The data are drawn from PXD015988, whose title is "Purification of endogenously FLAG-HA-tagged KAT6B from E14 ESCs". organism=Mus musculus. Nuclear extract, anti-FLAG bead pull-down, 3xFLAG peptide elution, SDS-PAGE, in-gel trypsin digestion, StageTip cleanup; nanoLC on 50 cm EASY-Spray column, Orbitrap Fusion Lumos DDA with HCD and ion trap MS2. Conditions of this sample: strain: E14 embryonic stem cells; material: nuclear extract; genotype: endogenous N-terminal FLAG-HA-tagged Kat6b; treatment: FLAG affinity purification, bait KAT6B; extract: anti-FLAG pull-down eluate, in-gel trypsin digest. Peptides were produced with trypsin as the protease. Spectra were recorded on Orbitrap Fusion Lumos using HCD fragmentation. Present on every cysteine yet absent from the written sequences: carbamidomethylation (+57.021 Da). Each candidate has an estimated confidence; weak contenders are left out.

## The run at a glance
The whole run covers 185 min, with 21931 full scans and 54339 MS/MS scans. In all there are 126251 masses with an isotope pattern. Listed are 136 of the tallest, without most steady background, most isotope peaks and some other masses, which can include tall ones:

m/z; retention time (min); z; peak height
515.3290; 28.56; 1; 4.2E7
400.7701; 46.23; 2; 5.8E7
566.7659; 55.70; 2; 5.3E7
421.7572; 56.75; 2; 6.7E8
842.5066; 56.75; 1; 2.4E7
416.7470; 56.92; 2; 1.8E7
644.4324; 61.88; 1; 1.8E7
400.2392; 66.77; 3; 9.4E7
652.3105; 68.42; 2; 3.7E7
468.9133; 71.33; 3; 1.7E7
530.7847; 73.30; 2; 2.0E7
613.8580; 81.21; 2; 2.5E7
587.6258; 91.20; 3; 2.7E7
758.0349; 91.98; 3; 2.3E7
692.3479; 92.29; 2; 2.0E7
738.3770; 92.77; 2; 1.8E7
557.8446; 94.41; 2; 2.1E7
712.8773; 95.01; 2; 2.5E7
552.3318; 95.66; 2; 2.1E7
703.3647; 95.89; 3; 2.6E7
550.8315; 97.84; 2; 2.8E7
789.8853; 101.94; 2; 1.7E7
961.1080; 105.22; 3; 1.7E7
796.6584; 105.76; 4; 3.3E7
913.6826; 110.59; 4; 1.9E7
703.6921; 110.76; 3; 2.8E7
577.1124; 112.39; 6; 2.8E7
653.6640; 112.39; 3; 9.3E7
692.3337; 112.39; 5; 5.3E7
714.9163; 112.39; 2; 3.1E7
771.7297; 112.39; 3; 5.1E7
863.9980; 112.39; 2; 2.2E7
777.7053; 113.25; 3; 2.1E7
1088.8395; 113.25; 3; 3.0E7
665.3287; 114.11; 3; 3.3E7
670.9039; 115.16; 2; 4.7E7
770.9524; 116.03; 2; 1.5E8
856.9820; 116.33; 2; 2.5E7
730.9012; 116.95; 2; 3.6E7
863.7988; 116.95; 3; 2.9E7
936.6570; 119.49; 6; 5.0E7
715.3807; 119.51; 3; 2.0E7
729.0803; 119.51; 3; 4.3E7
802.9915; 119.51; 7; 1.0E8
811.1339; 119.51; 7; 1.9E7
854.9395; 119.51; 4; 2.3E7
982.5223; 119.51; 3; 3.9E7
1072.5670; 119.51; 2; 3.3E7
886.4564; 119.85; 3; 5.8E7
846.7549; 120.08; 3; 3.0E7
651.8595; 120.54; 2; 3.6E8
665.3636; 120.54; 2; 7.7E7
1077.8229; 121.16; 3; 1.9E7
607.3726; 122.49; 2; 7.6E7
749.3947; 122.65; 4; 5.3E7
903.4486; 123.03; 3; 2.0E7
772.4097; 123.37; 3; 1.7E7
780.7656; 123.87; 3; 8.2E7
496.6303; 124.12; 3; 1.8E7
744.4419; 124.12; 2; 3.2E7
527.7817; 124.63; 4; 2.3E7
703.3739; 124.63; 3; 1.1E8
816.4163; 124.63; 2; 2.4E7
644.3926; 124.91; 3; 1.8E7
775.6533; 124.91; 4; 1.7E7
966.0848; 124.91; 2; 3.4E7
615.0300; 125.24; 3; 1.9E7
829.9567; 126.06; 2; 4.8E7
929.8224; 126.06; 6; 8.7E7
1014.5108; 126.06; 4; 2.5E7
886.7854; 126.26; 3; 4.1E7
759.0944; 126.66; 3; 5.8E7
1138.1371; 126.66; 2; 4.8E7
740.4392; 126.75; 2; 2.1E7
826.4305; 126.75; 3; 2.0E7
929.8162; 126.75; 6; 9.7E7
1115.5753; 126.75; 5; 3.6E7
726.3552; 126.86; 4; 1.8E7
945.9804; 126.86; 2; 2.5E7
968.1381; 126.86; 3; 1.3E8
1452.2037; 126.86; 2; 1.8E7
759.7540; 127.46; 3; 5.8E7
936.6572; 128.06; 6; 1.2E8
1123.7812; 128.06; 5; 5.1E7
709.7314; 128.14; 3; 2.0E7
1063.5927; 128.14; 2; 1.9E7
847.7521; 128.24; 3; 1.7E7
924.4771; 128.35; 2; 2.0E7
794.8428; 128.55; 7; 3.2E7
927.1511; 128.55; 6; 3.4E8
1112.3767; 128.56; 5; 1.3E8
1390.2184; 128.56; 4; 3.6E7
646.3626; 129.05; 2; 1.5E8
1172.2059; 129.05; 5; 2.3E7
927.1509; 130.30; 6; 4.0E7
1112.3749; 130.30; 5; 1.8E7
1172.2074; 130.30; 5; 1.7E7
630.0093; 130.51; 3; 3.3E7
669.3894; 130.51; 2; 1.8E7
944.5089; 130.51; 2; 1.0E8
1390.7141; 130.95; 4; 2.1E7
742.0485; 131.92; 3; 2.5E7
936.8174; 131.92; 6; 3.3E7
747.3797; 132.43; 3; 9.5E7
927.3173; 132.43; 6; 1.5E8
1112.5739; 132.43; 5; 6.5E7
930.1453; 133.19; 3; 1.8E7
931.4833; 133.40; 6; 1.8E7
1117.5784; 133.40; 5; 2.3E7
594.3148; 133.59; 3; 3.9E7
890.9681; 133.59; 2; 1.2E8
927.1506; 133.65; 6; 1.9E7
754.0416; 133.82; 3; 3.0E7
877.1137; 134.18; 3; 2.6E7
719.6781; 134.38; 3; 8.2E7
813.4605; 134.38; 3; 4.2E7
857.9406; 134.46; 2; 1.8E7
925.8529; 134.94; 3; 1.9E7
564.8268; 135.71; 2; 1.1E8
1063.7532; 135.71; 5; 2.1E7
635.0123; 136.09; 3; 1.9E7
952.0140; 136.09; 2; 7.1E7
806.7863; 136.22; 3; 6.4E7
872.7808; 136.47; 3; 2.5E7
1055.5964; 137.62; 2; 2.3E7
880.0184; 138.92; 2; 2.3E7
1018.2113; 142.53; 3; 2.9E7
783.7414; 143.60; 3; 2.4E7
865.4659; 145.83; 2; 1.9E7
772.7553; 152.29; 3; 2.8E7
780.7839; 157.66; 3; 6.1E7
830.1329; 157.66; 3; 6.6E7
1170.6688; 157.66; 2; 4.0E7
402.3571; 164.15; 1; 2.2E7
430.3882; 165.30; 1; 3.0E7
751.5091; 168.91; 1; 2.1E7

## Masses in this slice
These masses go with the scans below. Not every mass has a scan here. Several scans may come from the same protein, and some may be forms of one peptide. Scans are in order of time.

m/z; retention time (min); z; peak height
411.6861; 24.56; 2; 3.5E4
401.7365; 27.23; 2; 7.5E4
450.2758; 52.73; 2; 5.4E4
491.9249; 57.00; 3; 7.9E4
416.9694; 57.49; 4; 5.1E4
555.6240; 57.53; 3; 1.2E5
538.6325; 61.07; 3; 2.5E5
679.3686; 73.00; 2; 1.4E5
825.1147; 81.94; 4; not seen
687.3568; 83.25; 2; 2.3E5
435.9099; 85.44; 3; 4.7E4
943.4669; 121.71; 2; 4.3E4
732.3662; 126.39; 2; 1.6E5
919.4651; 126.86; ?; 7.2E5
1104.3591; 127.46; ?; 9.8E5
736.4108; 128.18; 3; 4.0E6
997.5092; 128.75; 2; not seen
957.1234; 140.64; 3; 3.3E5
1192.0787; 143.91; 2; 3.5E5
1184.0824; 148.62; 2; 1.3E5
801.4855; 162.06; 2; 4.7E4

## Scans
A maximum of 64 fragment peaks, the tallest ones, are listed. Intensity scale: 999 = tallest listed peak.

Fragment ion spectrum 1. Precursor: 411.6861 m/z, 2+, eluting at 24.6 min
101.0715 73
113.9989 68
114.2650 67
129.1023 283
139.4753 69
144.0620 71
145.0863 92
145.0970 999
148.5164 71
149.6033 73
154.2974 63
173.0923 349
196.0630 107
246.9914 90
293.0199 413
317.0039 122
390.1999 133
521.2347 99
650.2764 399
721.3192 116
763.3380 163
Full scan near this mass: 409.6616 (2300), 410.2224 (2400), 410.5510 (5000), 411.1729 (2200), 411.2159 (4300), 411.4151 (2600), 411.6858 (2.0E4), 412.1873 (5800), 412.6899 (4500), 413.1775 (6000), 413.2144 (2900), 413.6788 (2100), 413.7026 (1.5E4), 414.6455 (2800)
Interpretation: TAEMNEK
Match probability: 0.99
Source protein: SWI/SNF-related matrix-associated actin-dependent regulator of chromatin subfamily A member 5 (Smarca5, Q91ZW3)
Labelled peaks:
101.0715 73 unassigned
113.9989 68 unassigned
114.2650 67 unassigned
129.1023 283 y1-H2O
139.4753 69 unassigned
144.0620 71 unassigned
145.0863 92 unassigned
145.0970 999 a2
148.5164 71 unassigned
149.6033 73 unassigned
154.2974 63 unassigned
173.0923 349 b2
196.0630 107 unassigned
246.9914 90 unassigned
293.0199 413 unassigned
317.0039 122 unassigned
390.1999 133 y3
521.2347 99 y4
650.2764 399 y5
721.3192 116 y6
763.3380 163 unassigned

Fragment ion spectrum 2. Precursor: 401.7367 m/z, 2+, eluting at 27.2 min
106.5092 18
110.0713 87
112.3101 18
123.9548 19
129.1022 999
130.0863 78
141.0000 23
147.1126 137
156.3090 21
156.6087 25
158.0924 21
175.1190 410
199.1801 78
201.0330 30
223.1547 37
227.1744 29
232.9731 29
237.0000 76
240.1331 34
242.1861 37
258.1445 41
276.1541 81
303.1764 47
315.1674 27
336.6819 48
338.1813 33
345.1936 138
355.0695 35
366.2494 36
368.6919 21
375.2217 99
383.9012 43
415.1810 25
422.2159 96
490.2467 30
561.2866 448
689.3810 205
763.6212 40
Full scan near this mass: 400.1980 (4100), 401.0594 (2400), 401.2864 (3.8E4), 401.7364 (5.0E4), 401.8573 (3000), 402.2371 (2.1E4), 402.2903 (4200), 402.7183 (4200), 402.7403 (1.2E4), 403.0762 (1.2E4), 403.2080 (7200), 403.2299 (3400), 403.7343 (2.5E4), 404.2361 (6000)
Interpretation: IKADVEK
Match probability: 0.99
Source protein: SWI/SNF-related matrix-associated actin-dependent regulator of chromatin subfamily A member 5 (Smarca5, Q91ZW3)
Labelled peaks:
106.5092 18 unassigned
110.0713 87 unassigned
112.3101 18 unassigned
123.9548 19 unassigned
129.1022 999 y1-H2O
130.0863 78 y1-NH3
141.0000 23 unassigned
147.1126 137 y1
156.3090 21 unassigned
156.6087 25 unassigned
158.0924 21 unassigned
175.1190 410 unassigned
199.1801 78 unassigned
201.0330 30 unassigned
223.1547 37 unassigned
227.1744 29 unassigned
232.9731 29 unassigned
237.0000 76 unassigned
240.1331 34 unassigned
242.1861 37 b2
258.1445 41 y2-H2O
276.1541 81 y2
303.1764 47 unassigned
315.1674 27 int KAD
336.6819 48 y6-NH3^2
338.1813 33 unassigned
345.1936 138 y6^2
355.0695 35 unassigned
366.2494 36 unassigned
368.6919 21 unassigned
375.2217 99 y3
383.9012 43 unassigned
415.1810 25 int ADVE
422.2159 96 unassigned
490.2467 30 y4
561.2866 448 y5
689.3810 205 y6
763.6212 40 unassigned

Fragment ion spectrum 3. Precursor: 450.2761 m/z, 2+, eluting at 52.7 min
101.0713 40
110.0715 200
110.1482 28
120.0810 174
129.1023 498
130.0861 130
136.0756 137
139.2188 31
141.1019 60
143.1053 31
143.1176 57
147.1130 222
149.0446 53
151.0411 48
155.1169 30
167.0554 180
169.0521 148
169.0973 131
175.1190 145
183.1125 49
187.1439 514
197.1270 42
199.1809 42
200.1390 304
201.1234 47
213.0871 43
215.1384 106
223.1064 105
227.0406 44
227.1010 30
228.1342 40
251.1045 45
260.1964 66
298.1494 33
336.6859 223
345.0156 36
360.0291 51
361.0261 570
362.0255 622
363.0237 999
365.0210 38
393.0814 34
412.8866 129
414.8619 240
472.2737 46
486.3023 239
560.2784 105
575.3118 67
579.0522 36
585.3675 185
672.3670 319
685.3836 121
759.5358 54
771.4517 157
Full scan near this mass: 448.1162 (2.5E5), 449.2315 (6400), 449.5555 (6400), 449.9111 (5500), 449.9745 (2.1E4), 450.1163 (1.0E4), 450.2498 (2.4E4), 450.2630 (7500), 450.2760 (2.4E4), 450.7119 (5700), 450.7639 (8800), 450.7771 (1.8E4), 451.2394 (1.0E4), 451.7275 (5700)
Interpretation: KWVPTLR
Match probability: 0.90
Source protein: SWI/SNF-related matrix-associated actin-dependent regulator of chromatin subfamily A member 5 (Smarca5, Q91ZW3)
Labelled peaks:
101.0713 40 unassigned
110.0715 200 unassigned
110.1482 28 unassigned
120.0810 174 unassigned
129.1023 498 unassigned
130.0861 130 unassigned
136.0756 137 unassigned
139.2188 31 unassigned
141.1019 60 unassigned
143.1053 31 unassigned
143.1176 57 unassigned
147.1130 222 unassigned
149.0446 53 unassigned
151.0411 48 unassigned
155.1169 30 unassigned
167.0554 180 unassigned
169.0521 148 unassigned
169.0973 131 unassigned
175.1190 145 y1
183.1125 49 unassigned
187.1439 514 unassigned
197.1270 42 unassigned
199.1809 42 unassigned
200.1390 304 unassigned
201.1234 47 unassigned
213.0871 43 unassigned
215.1384 106 unassigned
223.1064 105 unassigned
227.0406 44 unassigned
227.1010 30 unassigned
228.1342 40 unassigned
251.1045 45 unassigned
260.1964 66 unassigned
298.1494 33 b2-NH3
336.6859 223 unassigned
345.0156 36 unassigned
360.0291 51 unassigned
361.0261 570 unassigned
362.0255 622 unassigned
363.0237 999 unassigned
365.0210 38 unassigned
393.0814 34 unassigned
412.8866 129 unassigned
414.8619 240 unassigned
472.2737 46 unassigned
486.3023 239 y4
560.2784 105 unassigned
575.3118 67 unassigned
579.0522 36 unassigned
585.3675 185 y5
672.3670 319 unassigned
685.3836 121 unassigned
759.5358 54 unassigned
771.4517 157 y6

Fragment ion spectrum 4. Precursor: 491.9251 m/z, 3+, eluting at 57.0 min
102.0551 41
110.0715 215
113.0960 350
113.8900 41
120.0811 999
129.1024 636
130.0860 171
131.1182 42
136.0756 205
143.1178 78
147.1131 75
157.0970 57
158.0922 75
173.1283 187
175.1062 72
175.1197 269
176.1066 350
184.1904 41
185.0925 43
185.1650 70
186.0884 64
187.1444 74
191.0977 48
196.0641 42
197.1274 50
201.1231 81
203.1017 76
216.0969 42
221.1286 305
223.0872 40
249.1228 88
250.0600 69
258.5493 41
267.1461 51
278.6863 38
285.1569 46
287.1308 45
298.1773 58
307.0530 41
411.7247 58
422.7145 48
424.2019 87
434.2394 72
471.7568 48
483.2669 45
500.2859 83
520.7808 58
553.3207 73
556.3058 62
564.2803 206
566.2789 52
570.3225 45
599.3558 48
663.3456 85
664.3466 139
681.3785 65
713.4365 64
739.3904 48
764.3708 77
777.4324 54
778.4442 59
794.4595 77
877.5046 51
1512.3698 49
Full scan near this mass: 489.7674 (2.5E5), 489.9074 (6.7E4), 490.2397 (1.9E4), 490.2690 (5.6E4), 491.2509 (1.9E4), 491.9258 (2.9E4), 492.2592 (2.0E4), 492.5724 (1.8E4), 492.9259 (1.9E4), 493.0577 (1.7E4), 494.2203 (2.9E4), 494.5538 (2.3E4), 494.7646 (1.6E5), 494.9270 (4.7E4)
Interpretation: FTNAVM[+15.9949]LQQHIR
Match probability: 0.99
Source protein: Sal-like protein 4 (Sall4, Q8BX22)
Labelled peaks:
102.0551 41 unassigned
110.0715 215 imm H
113.0960 350 unassigned
113.8900 41 unassigned
120.0811 999 imm F
129.1024 636 unassigned
130.0860 171 unassigned
131.1182 42 unassigned
136.0756 205 unassigned
143.1178 78 unassigned
147.1131 75 unassigned
157.0970 57 unassigned
158.0922 75 y1-NH3
173.1283 187 unassigned
175.1062 72 unassigned
175.1197 269 y1
176.1066 350 unassigned
184.1904 41 unassigned
185.0925 43 unassigned
185.1650 70 unassigned
186.0884 64 unassigned
187.1444 74 unassigned
191.0977 48 unassigned
196.0641 42 unassigned
197.1274 50 unassigned
201.1231 81 unassigned
203.1017 76 unassigned
216.0969 42 unassigned
221.1286 305 a2
223.0872 40 unassigned
249.1228 88 b2
250.0600 69 unassigned
258.5493 41 unassigned
267.1461 51 unassigned
278.6863 38 unassigned
285.1569 46 int NAV
287.1308 45 unassigned
298.1773 58 unassigned
307.0530 41 unassigned
411.7247 58 unassigned
422.7145 48 unassigned
424.2019 87 unassigned
434.2394 72 unassigned
471.7568 48 unassigned
483.2669 45 unassigned
500.2859 83 unassigned
520.7808 58 y8^2
553.3207 73 y4
556.3058 62 y9^2
564.2803 206 unassigned
566.2789 52 unassigned
570.3225 45 unassigned
599.3558 48 unassigned
663.3456 85 unassigned
664.3466 139 y5-NH3
681.3785 65 y5
713.4365 64 unassigned
739.3904 48 unassigned
764.3708 77 unassigned
777.4324 54 y6-NH3
778.4442 59 unassigned
794.4595 77 y6
877.5046 51 y7-CH4SO
1512.3698 49 unassigned

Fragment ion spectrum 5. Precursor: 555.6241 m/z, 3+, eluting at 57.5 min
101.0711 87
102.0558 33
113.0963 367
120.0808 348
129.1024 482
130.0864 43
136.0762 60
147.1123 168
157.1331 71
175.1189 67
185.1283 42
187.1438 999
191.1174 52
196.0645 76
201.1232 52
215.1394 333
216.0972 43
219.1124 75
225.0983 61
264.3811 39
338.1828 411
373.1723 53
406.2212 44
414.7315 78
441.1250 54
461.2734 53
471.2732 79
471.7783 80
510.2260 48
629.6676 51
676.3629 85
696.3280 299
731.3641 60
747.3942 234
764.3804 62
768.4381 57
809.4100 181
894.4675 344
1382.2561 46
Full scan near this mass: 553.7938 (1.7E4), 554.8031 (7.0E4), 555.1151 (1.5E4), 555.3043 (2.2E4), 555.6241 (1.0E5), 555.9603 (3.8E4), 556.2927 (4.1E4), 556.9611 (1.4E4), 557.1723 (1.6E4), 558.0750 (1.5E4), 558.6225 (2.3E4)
Interpretation: KDEKQNLLSVGDYR
Match probability: 0.90
Source protein: SWI/SNF-related matrix-associated actin-dependent regulator of chromatin subfamily A member 5 (Smarca5, Q91ZW3)
Labelled peaks:
101.0711 87 imm Q
102.0558 33 imm E
113.0963 367 unassigned
120.0808 348 unassigned
129.1024 482 unassigned
130.0864 43 unassigned
136.0762 60 imm Y
147.1123 168 unassigned
157.1331 71 unassigned
175.1189 67 y1
185.1283 42 unassigned
187.1438 999 unassigned
191.1174 52 unassigned
196.0645 76 unassigned
201.1232 52 unassigned
215.1394 333 unassigned
216.0972 43 unassigned
219.1124 75 unassigned
225.0983 61 unassigned
264.3811 39 unassigned
338.1828 411 y2
373.1723 53 b3
406.2212 44 unassigned
414.7315 78 unassigned
441.1250 54 unassigned
461.2734 53 unassigned
471.2732 79 unassigned
471.7783 80 unassigned
510.2260 48 y4
629.6676 51 unassigned
676.3629 85 unassigned
696.3280 299 y6
731.3641 60 unassigned
747.3942 234 unassigned
764.3804 62 unassigned
768.4381 57 unassigned
809.4100 181 y7
894.4675 344 unassigned
1382.2561 46 unassigned

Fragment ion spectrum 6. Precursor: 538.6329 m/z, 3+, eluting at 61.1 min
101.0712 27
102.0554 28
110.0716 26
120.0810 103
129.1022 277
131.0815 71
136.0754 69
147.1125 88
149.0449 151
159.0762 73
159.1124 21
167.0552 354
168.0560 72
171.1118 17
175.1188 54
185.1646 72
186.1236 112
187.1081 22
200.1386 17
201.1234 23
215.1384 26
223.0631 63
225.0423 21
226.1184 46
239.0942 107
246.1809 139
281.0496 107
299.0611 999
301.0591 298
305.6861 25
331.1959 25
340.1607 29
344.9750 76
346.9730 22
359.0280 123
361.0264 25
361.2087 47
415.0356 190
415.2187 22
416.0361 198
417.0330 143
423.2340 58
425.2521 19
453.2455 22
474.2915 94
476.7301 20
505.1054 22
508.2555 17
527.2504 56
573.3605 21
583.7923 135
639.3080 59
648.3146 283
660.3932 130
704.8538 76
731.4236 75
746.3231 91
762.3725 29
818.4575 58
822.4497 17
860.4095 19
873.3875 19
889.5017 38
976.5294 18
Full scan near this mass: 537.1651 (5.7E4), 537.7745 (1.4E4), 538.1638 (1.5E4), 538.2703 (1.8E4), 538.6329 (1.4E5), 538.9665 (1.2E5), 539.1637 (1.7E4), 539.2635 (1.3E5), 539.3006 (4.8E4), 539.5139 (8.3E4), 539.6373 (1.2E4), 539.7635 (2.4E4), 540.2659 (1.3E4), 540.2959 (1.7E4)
Interpretation: GKPQNLSASASVLDVK
Match probability: 0.90
Source protein: Sal-like protein 4 (Sall4, Q8BX22)
Labelled peaks:
101.0712 27 imm Q
102.0554 28 unassigned
110.0716 26 unassigned
120.0810 103 unassigned
129.1022 277 y1-H2O
131.0815 71 unassigned
136.0754 69 unassigned
147.1125 88 y1
149.0449 151 unassigned
159.0762 73 unassigned
159.1124 21 unassigned
167.0552 354 unassigned
168.0560 72 unassigned
171.1118 17 unassigned
175.1188 54 unassigned
185.1646 72 unassigned
186.1236 112 b2
187.1081 22 unassigned
200.1386 17 unassigned
201.1234 23 unassigned
215.1384 26 unassigned
223.0631 63 unassigned
225.0423 21 unassigned
226.1184 46 unassigned
239.0942 107 unassigned
246.1809 139 y2
281.0496 107 unassigned
299.0611 999 unassigned
301.0591 298 unassigned
305.6861 25 unassigned
331.1959 25 unassigned
340.1607 29 unassigned
344.9750 76 unassigned
346.9730 22 unassigned
359.0280 123 unassigned
361.0264 25 unassigned
361.2087 47 y3
415.0356 190 unassigned
415.2187 22 unassigned
416.0361 198 unassigned
417.0330 143 unassigned
423.2340 58 unassigned
425.2521 19 unassigned
453.2455 22 unassigned
474.2915 94 y4
476.7301 20 unassigned
505.1054 22 unassigned
508.2555 17 b5-NH3
527.2504 56 unassigned
573.3605 21 y5
583.7923 135 unassigned
639.3080 59 unassigned
648.3146 283 unassigned
660.3932 130 y6
704.8538 76 unassigned
731.4236 75 y7
746.3231 91 unassigned
762.3725 29 unassigned
818.4575 58 y8
822.4497 17 unassigned
860.4095 19 unassigned
873.3875 19 unassigned
889.5017 38 y9
976.5294 18 y10

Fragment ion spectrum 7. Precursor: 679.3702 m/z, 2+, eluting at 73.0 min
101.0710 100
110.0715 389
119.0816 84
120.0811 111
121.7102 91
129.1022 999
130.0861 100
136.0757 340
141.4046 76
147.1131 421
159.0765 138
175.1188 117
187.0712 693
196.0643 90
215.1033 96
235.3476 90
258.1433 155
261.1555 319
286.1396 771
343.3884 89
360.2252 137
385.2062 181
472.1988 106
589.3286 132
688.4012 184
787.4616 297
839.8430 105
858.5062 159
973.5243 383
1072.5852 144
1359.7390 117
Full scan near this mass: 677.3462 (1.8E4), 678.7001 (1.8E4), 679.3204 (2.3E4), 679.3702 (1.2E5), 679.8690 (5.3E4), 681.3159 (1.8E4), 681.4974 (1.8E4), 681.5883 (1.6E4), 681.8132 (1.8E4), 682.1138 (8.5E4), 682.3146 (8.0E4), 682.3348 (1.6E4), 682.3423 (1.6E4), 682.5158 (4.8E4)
Interpretation: GEVVDAVVTQVNK
Match probability: 0.99
Source protein: DNA-directed RNA polymerase II subunit RPB7 (Polr2g, P62488)
Labelled peaks:
101.0710 100 imm Q
110.0715 389 unassigned
119.0816 84 unassigned
120.0811 111 unassigned
121.7102 91 unassigned
129.1022 999 y1-H2O
130.0861 100 y1-NH3
136.0757 340 unassigned
141.4046 76 unassigned
147.1131 421 y1
159.0765 138 a2
175.1188 117 unassigned
187.0712 693 b2
196.0643 90 unassigned
215.1033 96 int VD
235.3476 90 unassigned
258.1433 155 a3
261.1555 319 y2
286.1396 771 b3
343.3884 89 unassigned
360.2252 137 y3
385.2062 181 b4
472.1988 106 unassigned
589.3286 132 y5
688.4012 184 y6
787.4616 297 y7
839.8430 105 unassigned
858.5062 159 y8
973.5243 383 y9
1072.5852 144 y10
1359.7390 117 unassigned

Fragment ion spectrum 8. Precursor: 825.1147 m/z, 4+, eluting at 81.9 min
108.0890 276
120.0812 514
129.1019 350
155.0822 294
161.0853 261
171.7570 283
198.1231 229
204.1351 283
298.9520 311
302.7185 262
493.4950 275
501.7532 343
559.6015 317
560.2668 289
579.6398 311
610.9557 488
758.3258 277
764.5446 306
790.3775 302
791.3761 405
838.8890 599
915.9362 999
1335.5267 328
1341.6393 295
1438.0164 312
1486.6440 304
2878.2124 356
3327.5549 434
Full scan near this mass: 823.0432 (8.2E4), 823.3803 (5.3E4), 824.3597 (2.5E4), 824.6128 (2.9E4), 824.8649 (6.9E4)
Interpretation: CCNHPYLFDGAEPGPPYTTDM[+15.9949]HLVTNSGK via the M+3 peak
Match probability: 0.60
Source protein: SWI/SNF-related matrix-associated actin-dependent regulator of chromatin subfamily A member 5 (Smarca5, Q91ZW3), if the peptide is right
Labelled peaks:
108.0890 276 unassigned
120.0812 514 imm F
129.1019 350 y1-H2O
155.0822 294 int PG
161.0853 261 unassigned
171.7570 283 unassigned
198.1231 229 unassigned
204.1351 283 y2
298.9520 311 unassigned
302.7185 262 unassigned
493.4950 275 unassigned
501.7532 343 y9^2
559.6015 317 y15^3
560.2668 289 int PPYTT
579.6398 311 unassigned
610.9557 488 y17^3
758.3258 277 unassigned
764.5446 306 unassigned
790.3775 302 y14^2
791.3761 405 unassigned
838.8890 599 y15^2
915.9362 999 y17^2
1335.5267 328 b11
1341.6393 295 unassigned
1438.0164 312 unassigned
1486.6440 304 unassigned
2878.2124 356 unassigned
3327.5549 434 unassigned

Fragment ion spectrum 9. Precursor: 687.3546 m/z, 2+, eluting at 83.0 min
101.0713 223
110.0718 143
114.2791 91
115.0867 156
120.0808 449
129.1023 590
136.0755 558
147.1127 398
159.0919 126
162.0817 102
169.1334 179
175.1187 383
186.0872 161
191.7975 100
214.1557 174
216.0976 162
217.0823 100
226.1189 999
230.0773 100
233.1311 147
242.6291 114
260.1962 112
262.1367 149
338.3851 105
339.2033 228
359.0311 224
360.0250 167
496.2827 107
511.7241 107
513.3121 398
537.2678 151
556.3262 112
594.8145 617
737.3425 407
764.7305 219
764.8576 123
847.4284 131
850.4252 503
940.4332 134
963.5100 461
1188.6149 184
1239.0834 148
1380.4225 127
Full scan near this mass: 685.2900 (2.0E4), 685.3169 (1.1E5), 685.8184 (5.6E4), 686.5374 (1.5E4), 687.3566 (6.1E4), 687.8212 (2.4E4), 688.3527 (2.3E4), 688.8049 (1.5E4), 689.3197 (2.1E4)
Interpretation: ANPQLLAEFQDK
Match probability: 0.99
Source protein: Sal-like protein 4 (Sall4, Q8BX22)
Labelled peaks:
101.0713 223 imm Q
110.0718 143 unassigned
114.2791 91 unassigned
115.0867 156 unassigned
120.0808 449 imm F
129.1023 590 y1-H2O
136.0755 558 unassigned
147.1127 398 y1
159.0919 126 unassigned
162.0817 102 unassigned
169.1334 179 unassigned
175.1187 383 unassigned
186.0872 161 b2
191.7975 100 unassigned
214.1557 174 unassigned
216.0976 162 unassigned
217.0823 100 unassigned
226.1189 999 unassigned
230.0773 100 unassigned
233.1311 147 unassigned
242.6291 114 unassigned
260.1962 112 unassigned
262.1367 149 y2
338.3851 105 unassigned
339.2033 228 int PQL
359.0311 224 unassigned
360.0250 167 unassigned
496.2827 107 unassigned
511.7241 107 unassigned
513.3121 398 unassigned
537.2678 151 y4
556.3262 112 unassigned
594.8145 617 y10^2
737.3425 407 y6
764.7305 219 unassigned
764.8576 123 unassigned
847.4284 131 unassigned
850.4252 503 y7
940.4332 134 unassigned
963.5100 461 y8
1188.6149 184 y10
1239.0834 148 unassigned
1380.4225 127 unassigned

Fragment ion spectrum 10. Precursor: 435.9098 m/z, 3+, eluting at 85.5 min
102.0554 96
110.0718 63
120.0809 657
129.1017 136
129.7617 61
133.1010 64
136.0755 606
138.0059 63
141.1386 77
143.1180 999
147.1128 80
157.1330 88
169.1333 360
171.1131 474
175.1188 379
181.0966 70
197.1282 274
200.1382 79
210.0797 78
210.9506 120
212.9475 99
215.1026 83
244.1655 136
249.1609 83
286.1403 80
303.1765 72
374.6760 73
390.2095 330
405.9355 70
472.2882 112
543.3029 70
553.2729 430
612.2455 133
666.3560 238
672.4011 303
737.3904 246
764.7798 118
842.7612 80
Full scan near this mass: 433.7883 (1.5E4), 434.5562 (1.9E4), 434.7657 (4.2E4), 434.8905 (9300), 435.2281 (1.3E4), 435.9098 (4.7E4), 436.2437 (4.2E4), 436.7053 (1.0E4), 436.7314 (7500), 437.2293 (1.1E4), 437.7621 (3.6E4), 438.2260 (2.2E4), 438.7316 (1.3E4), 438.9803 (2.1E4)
Interpretation: AVLGEVALYSGAR
Match probability: 0.99
Source protein: Valine--tRNA ligase (Vars1, Q9Z1Q9)
Labelled peaks:
102.0554 96 imm E
110.0718 63 unassigned
120.0809 657 unassigned
129.1017 136 unassigned
129.7617 61 unassigned
133.1010 64 unassigned
136.0755 606 imm Y
138.0059 63 unassigned
141.1386 77 unassigned
143.1180 999 a2
147.1128 80 unassigned
157.1330 88 unassigned
169.1333 360 unassigned
171.1131 474 b2
175.1188 379 y1
181.0966 70 unassigned
197.1282 274 unassigned
200.1382 79 unassigned
210.0797 78 unassigned
210.9506 120 unassigned
212.9475 99 unassigned
215.1026 83 unassigned
244.1655 136 unassigned
249.1609 83 unassigned
286.1403 80 int GEV
303.1765 72 y3
374.6760 73 unassigned
390.2095 330 y4
405.9355 70 unassigned
472.2882 112 unassigned
543.3029 70 unassigned
553.2729 430 y5
612.2455 133 unassigned
666.3560 238 y6
672.4011 303 unassigned
737.3904 246 y7
764.7798 118 unassigned
842.7612 80 unassigned

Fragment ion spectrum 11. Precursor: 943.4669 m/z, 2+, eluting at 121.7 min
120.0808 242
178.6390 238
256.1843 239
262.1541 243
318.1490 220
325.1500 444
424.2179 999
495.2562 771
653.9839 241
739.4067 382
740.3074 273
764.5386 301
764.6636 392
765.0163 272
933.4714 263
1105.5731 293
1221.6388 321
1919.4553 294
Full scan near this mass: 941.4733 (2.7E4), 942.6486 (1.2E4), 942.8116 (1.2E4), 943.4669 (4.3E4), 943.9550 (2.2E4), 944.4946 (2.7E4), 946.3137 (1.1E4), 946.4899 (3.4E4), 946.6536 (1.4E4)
Interpretation: [-17.0265]-QAAAVALTDEPDFDGAALK
Match probability: 0.60
Source protein: Something about silencing protein 10 (Utp3, Q9JI13), if the peptide is right
Labelled peaks:
120.0808 242 imm F
178.6390 238 unassigned
256.1843 239 unassigned
262.1541 243 unassigned
318.1490 220 unassigned
325.1500 444 b4
424.2179 999 b5
495.2562 771 b6
653.9839 241 unassigned
739.4067 382 unassigned
740.3074 273 unassigned
764.5386 301 unassigned
764.6636 392 unassigned
765.0163 272 unassigned
933.4714 263 y9
1105.5731 293 unassigned
1221.6388 321 unassigned
1919.4553 294 unassigned

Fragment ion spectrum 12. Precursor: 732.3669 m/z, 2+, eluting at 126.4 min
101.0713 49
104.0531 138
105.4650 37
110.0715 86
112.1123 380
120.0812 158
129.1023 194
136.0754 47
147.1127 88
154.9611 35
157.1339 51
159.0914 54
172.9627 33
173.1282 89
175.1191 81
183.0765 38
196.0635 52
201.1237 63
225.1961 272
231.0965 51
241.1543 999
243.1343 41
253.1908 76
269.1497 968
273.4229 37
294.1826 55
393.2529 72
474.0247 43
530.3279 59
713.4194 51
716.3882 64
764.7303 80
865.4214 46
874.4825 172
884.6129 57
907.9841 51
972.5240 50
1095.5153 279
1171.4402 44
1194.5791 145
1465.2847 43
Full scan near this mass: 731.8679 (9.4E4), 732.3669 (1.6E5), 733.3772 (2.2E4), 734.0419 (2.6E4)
Interpretation: no reliable match

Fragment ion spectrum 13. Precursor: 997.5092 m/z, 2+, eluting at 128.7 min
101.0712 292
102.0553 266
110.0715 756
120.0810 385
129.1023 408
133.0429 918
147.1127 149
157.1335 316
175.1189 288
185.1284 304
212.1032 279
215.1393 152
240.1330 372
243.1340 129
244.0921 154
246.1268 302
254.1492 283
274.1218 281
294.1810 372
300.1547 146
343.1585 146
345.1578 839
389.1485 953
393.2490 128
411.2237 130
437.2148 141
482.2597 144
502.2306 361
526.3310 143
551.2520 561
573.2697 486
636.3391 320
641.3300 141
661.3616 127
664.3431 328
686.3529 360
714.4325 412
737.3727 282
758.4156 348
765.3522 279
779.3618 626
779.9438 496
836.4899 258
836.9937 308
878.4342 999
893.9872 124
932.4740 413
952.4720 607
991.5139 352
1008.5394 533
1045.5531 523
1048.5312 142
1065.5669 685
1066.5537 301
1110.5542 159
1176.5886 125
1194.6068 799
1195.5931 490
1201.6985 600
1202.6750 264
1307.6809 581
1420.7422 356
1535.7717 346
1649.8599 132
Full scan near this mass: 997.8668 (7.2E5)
Interpretation: ALCLDLLELNTTNEVFK via the M+1 peak
Match probability: 0.85
Source protein: Utrophin (Utrn, E9Q6R7)
Labelled peaks:
101.0712 292 unassigned
102.0553 266 imm E
110.0715 756 unassigned
120.0810 385 imm F
129.1023 408 y1-H2O
133.0429 918 imm C(cam)
147.1127 149 y1
157.1335 316 a2
175.1189 288 unassigned
185.1284 304 b2
212.1032 279 unassigned
215.1393 152 unassigned
240.1330 372 unassigned
243.1340 129 unassigned
244.0921 154 unassigned
246.1268 302 unassigned
254.1492 283 unassigned
274.1218 281 unassigned
294.1810 372 y2
300.1547 146 unassigned
343.1585 146 int NEV
345.1578 839 b3
389.1485 953 int CLD
393.2490 128 y3
411.2237 130 unassigned
437.2148 141 unassigned
482.2597 144 unassigned
502.2306 361 int LCLD
526.3310 143 unassigned
551.2520 561 unassigned
573.2697 486 b5
636.3391 320 y5
641.3300 141 unassigned
661.3616 127 unassigned
664.3431 328 unassigned
686.3529 360 b6
714.4325 412 unassigned
737.3727 282 unassigned
758.4156 348 unassigned
765.3522 279 unassigned
779.3618 626 unassigned
779.9438 496 unassigned
836.4899 258 unassigned
836.9937 308 unassigned
878.4342 999 unassigned
893.9872 124 unassigned
932.4740 413 unassigned
952.4720 607 y8
991.5139 352 unassigned
1008.5394 533 unassigned
1045.5531 523 unassigned
1048.5312 142 y9-NH3
1065.5669 685 unassigned
1066.5537 301 unassigned
1110.5542 159 unassigned
1176.5886 125 y10-H2O
1194.6068 799 y10
1195.5931 490 unassigned
1201.6985 600 unassigned
1202.6750 264 unassigned
1307.6809 581 y11
1420.7422 356 unassigned
1535.7717 346 unassigned
1649.8599 132 unassigned

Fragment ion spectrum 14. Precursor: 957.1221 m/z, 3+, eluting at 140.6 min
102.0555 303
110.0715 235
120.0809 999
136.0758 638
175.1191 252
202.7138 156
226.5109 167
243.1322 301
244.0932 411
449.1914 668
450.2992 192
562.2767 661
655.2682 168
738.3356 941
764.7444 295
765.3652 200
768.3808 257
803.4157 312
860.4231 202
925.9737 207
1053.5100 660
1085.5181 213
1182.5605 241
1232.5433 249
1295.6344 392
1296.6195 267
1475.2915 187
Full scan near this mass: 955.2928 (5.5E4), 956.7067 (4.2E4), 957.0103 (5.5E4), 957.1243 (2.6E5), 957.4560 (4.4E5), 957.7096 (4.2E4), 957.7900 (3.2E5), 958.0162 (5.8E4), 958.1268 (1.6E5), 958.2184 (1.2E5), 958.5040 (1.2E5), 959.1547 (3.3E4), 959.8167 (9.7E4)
Interpretation: VPSGGQELTSEFNEVLESYQLLCNR
Match probability: 0.90
Source protein: Utrophin (Utrn, E9Q6R7)
Labelled peaks:
102.0555 303 imm E
110.0715 235 unassigned
120.0809 999 imm F
136.0758 638 imm Y
175.1191 252 y1
202.7138 156 unassigned
226.5109 167 unassigned
243.1322 301 int EL
244.0932 411 int NE
449.1914 668 y3
450.2992 192 unassigned
562.2767 661 y4
655.2682 168 unassigned
738.3356 941 unassigned
764.7444 295 unassigned
765.3652 200 unassigned
768.3808 257 b8
803.4157 312 y6
860.4231 202 unassigned
925.9737 207 unassigned
1053.5100 660 y8
1085.5181 213 b11
1182.5605 241 y9
1232.5433 249 unassigned
1295.6344 392 y10
1296.6195 267 unassigned
1475.2915 187 unassigned

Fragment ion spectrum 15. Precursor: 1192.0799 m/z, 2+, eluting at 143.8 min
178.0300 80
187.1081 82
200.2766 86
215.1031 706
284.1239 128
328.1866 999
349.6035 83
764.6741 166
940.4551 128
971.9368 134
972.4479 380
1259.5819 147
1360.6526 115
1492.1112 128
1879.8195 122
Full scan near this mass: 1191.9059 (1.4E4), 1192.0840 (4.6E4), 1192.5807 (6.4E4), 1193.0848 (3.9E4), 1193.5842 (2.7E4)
Interpretation: DVLLPGEWDVCVTSYEM[+15.9949]LIK
Match probability: 0.60
Source protein: SWI/SNF-related matrix-associated actin-dependent regulator of chromatin subfamily A member 5 (Smarca5, Q91ZW3), if the peptide is right
Labelled peaks:
178.0300 80 unassigned
187.1081 82 a2
200.2766 86 unassigned
215.1031 706 b2
284.1239 128 int PGE
328.1866 999 b3
349.6035 83 unassigned
764.6741 166 unassigned
940.4551 128 unassigned
971.9368 134 y16^2
972.4479 380 unassigned
1259.5819 147 y10
1360.6526 115 unassigned
1492.1112 128 unassigned
1879.8195 122 unassigned

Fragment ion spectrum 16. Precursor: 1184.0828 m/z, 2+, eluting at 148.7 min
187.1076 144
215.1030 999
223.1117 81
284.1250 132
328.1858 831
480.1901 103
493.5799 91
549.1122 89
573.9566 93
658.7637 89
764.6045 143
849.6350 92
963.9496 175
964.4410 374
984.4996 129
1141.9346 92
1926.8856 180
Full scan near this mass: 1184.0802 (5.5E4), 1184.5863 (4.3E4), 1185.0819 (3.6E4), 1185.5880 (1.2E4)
Interpretation: DVLLPGEWDVCVTSYEMLIK
Match probability: 0.60
Source protein: SWI/SNF-related matrix-associated actin-dependent regulator of chromatin subfamily A member 5 (Smarca5, Q91ZW3), if the peptide is right
Labelled peaks:
187.1076 144 a2
215.1030 999 b2
223.1117 81 unassigned
284.1250 132 int PGE
328.1858 831 b3
480.1901 103 unassigned
493.5799 91 unassigned
549.1122 89 unassigned
573.9566 93 unassigned
658.7637 89 unassigned
764.6045 143 unassigned
849.6350 92 unassigned
963.9496 175 y16^2
964.4410 374 unassigned
984.4996 129 y8
1141.9346 92 unassigned
1926.8856 180 y16

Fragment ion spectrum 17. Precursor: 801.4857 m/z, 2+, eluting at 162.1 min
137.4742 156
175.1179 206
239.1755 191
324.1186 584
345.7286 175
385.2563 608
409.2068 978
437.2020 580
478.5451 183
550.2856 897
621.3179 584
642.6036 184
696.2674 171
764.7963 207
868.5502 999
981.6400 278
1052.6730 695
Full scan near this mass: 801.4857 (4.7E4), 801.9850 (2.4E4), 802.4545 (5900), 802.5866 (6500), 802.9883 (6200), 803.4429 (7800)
Interpretation: [-17.0265]-QPDLLAIGLSIIPIR
Match probability: 0.99
Source protein: DNA repair protein complementing XP-C cells homolog (Xpc, P51612)
Labelled peaks:
137.4742 156 unassigned
175.1179 206 y1
239.1755 191 unassigned
324.1186 584 b3
345.7286 175 unassigned
385.2563 608 y3
409.2068 978 a4
437.2020 580 b4
478.5451 183 unassigned
550.2856 897 b5
621.3179 584 b6
642.6036 184 unassigned
696.2674 171 unassigned
764.7963 207 unassigned
868.5502 999 y8
981.6400 278 y9
1052.6730 695 y10

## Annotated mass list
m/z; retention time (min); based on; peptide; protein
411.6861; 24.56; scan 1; TAEMNEK; Smarca5
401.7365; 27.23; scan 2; IKADVEK; Smarca5
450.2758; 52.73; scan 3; KWVPTLR; Smarca5
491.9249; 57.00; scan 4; FTNAVM[+15.9949]LQQHIR; Sall4
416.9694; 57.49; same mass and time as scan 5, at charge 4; KDEKQNLLSVGDYR; Smarca5
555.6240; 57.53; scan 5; KDEKQNLLSVGDYR; Smarca5
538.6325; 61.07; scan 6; GKPQNLSASASVLDVK; Sall4
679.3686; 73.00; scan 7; GEVVDAVVTQVNK; Polr2g
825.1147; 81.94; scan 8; CCNHPYLFDGAEPGPPYTTDM[+15.9949]HLVTNSGK via the M+3 peak (uncertain); Smarca5, if the peptide is right
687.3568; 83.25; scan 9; ANPQLLAEFQDK; Sall4
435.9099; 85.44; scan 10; AVLGEVALYSGAR; Vars1
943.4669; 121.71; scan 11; [-17.0265]-QAAAVALTDEPDFDGAALK (uncertain); Utp3, if the peptide is right
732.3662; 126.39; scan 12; unknown; -
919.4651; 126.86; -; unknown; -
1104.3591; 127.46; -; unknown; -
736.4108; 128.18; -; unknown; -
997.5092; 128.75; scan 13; ALCLDLLELNTTNEVFK via the M+1 peak; Utrn
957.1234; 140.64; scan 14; VPSGGQELTSEFNEVLESYQLLCNR; Utrn
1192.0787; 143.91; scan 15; DVLLPGEWDVCVTSYEM[+15.9949]LIK (uncertain); Smarca5, if the peptide is right
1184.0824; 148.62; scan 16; DVLLPGEWDVCVTSYEMLIK (uncertain); Smarca5, if the peptide is right
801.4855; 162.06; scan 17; [-17.0265]-QPDLLAIGLSIIPIR; Xpc

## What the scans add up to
- Scans 1, 2, 3 and 5: 4 peptides of SWI/SNF-related matrix-associated actin-dependent regulator of chromatin subfamily A member 5 (Smarca5, Q91ZW3). These scans cover residues 128-141, 249-255, 395-401 and 684-690 of its 1051 residues. Scans 8, 15 and 16 may belong here too.
- Scans 4, 6 and 9: 3 peptides of Sal-like protein 4 (Sall4, Q8BX22). These scans cover residues 362-377, 442-453 and 642-653 of its 1067 residues.
- Scans 13 and 14: 2 peptides of Utrophin (Utrn, E9Q6R7). These scans cover residues 1196-1220 and 2873-2889 of its 3430 residues.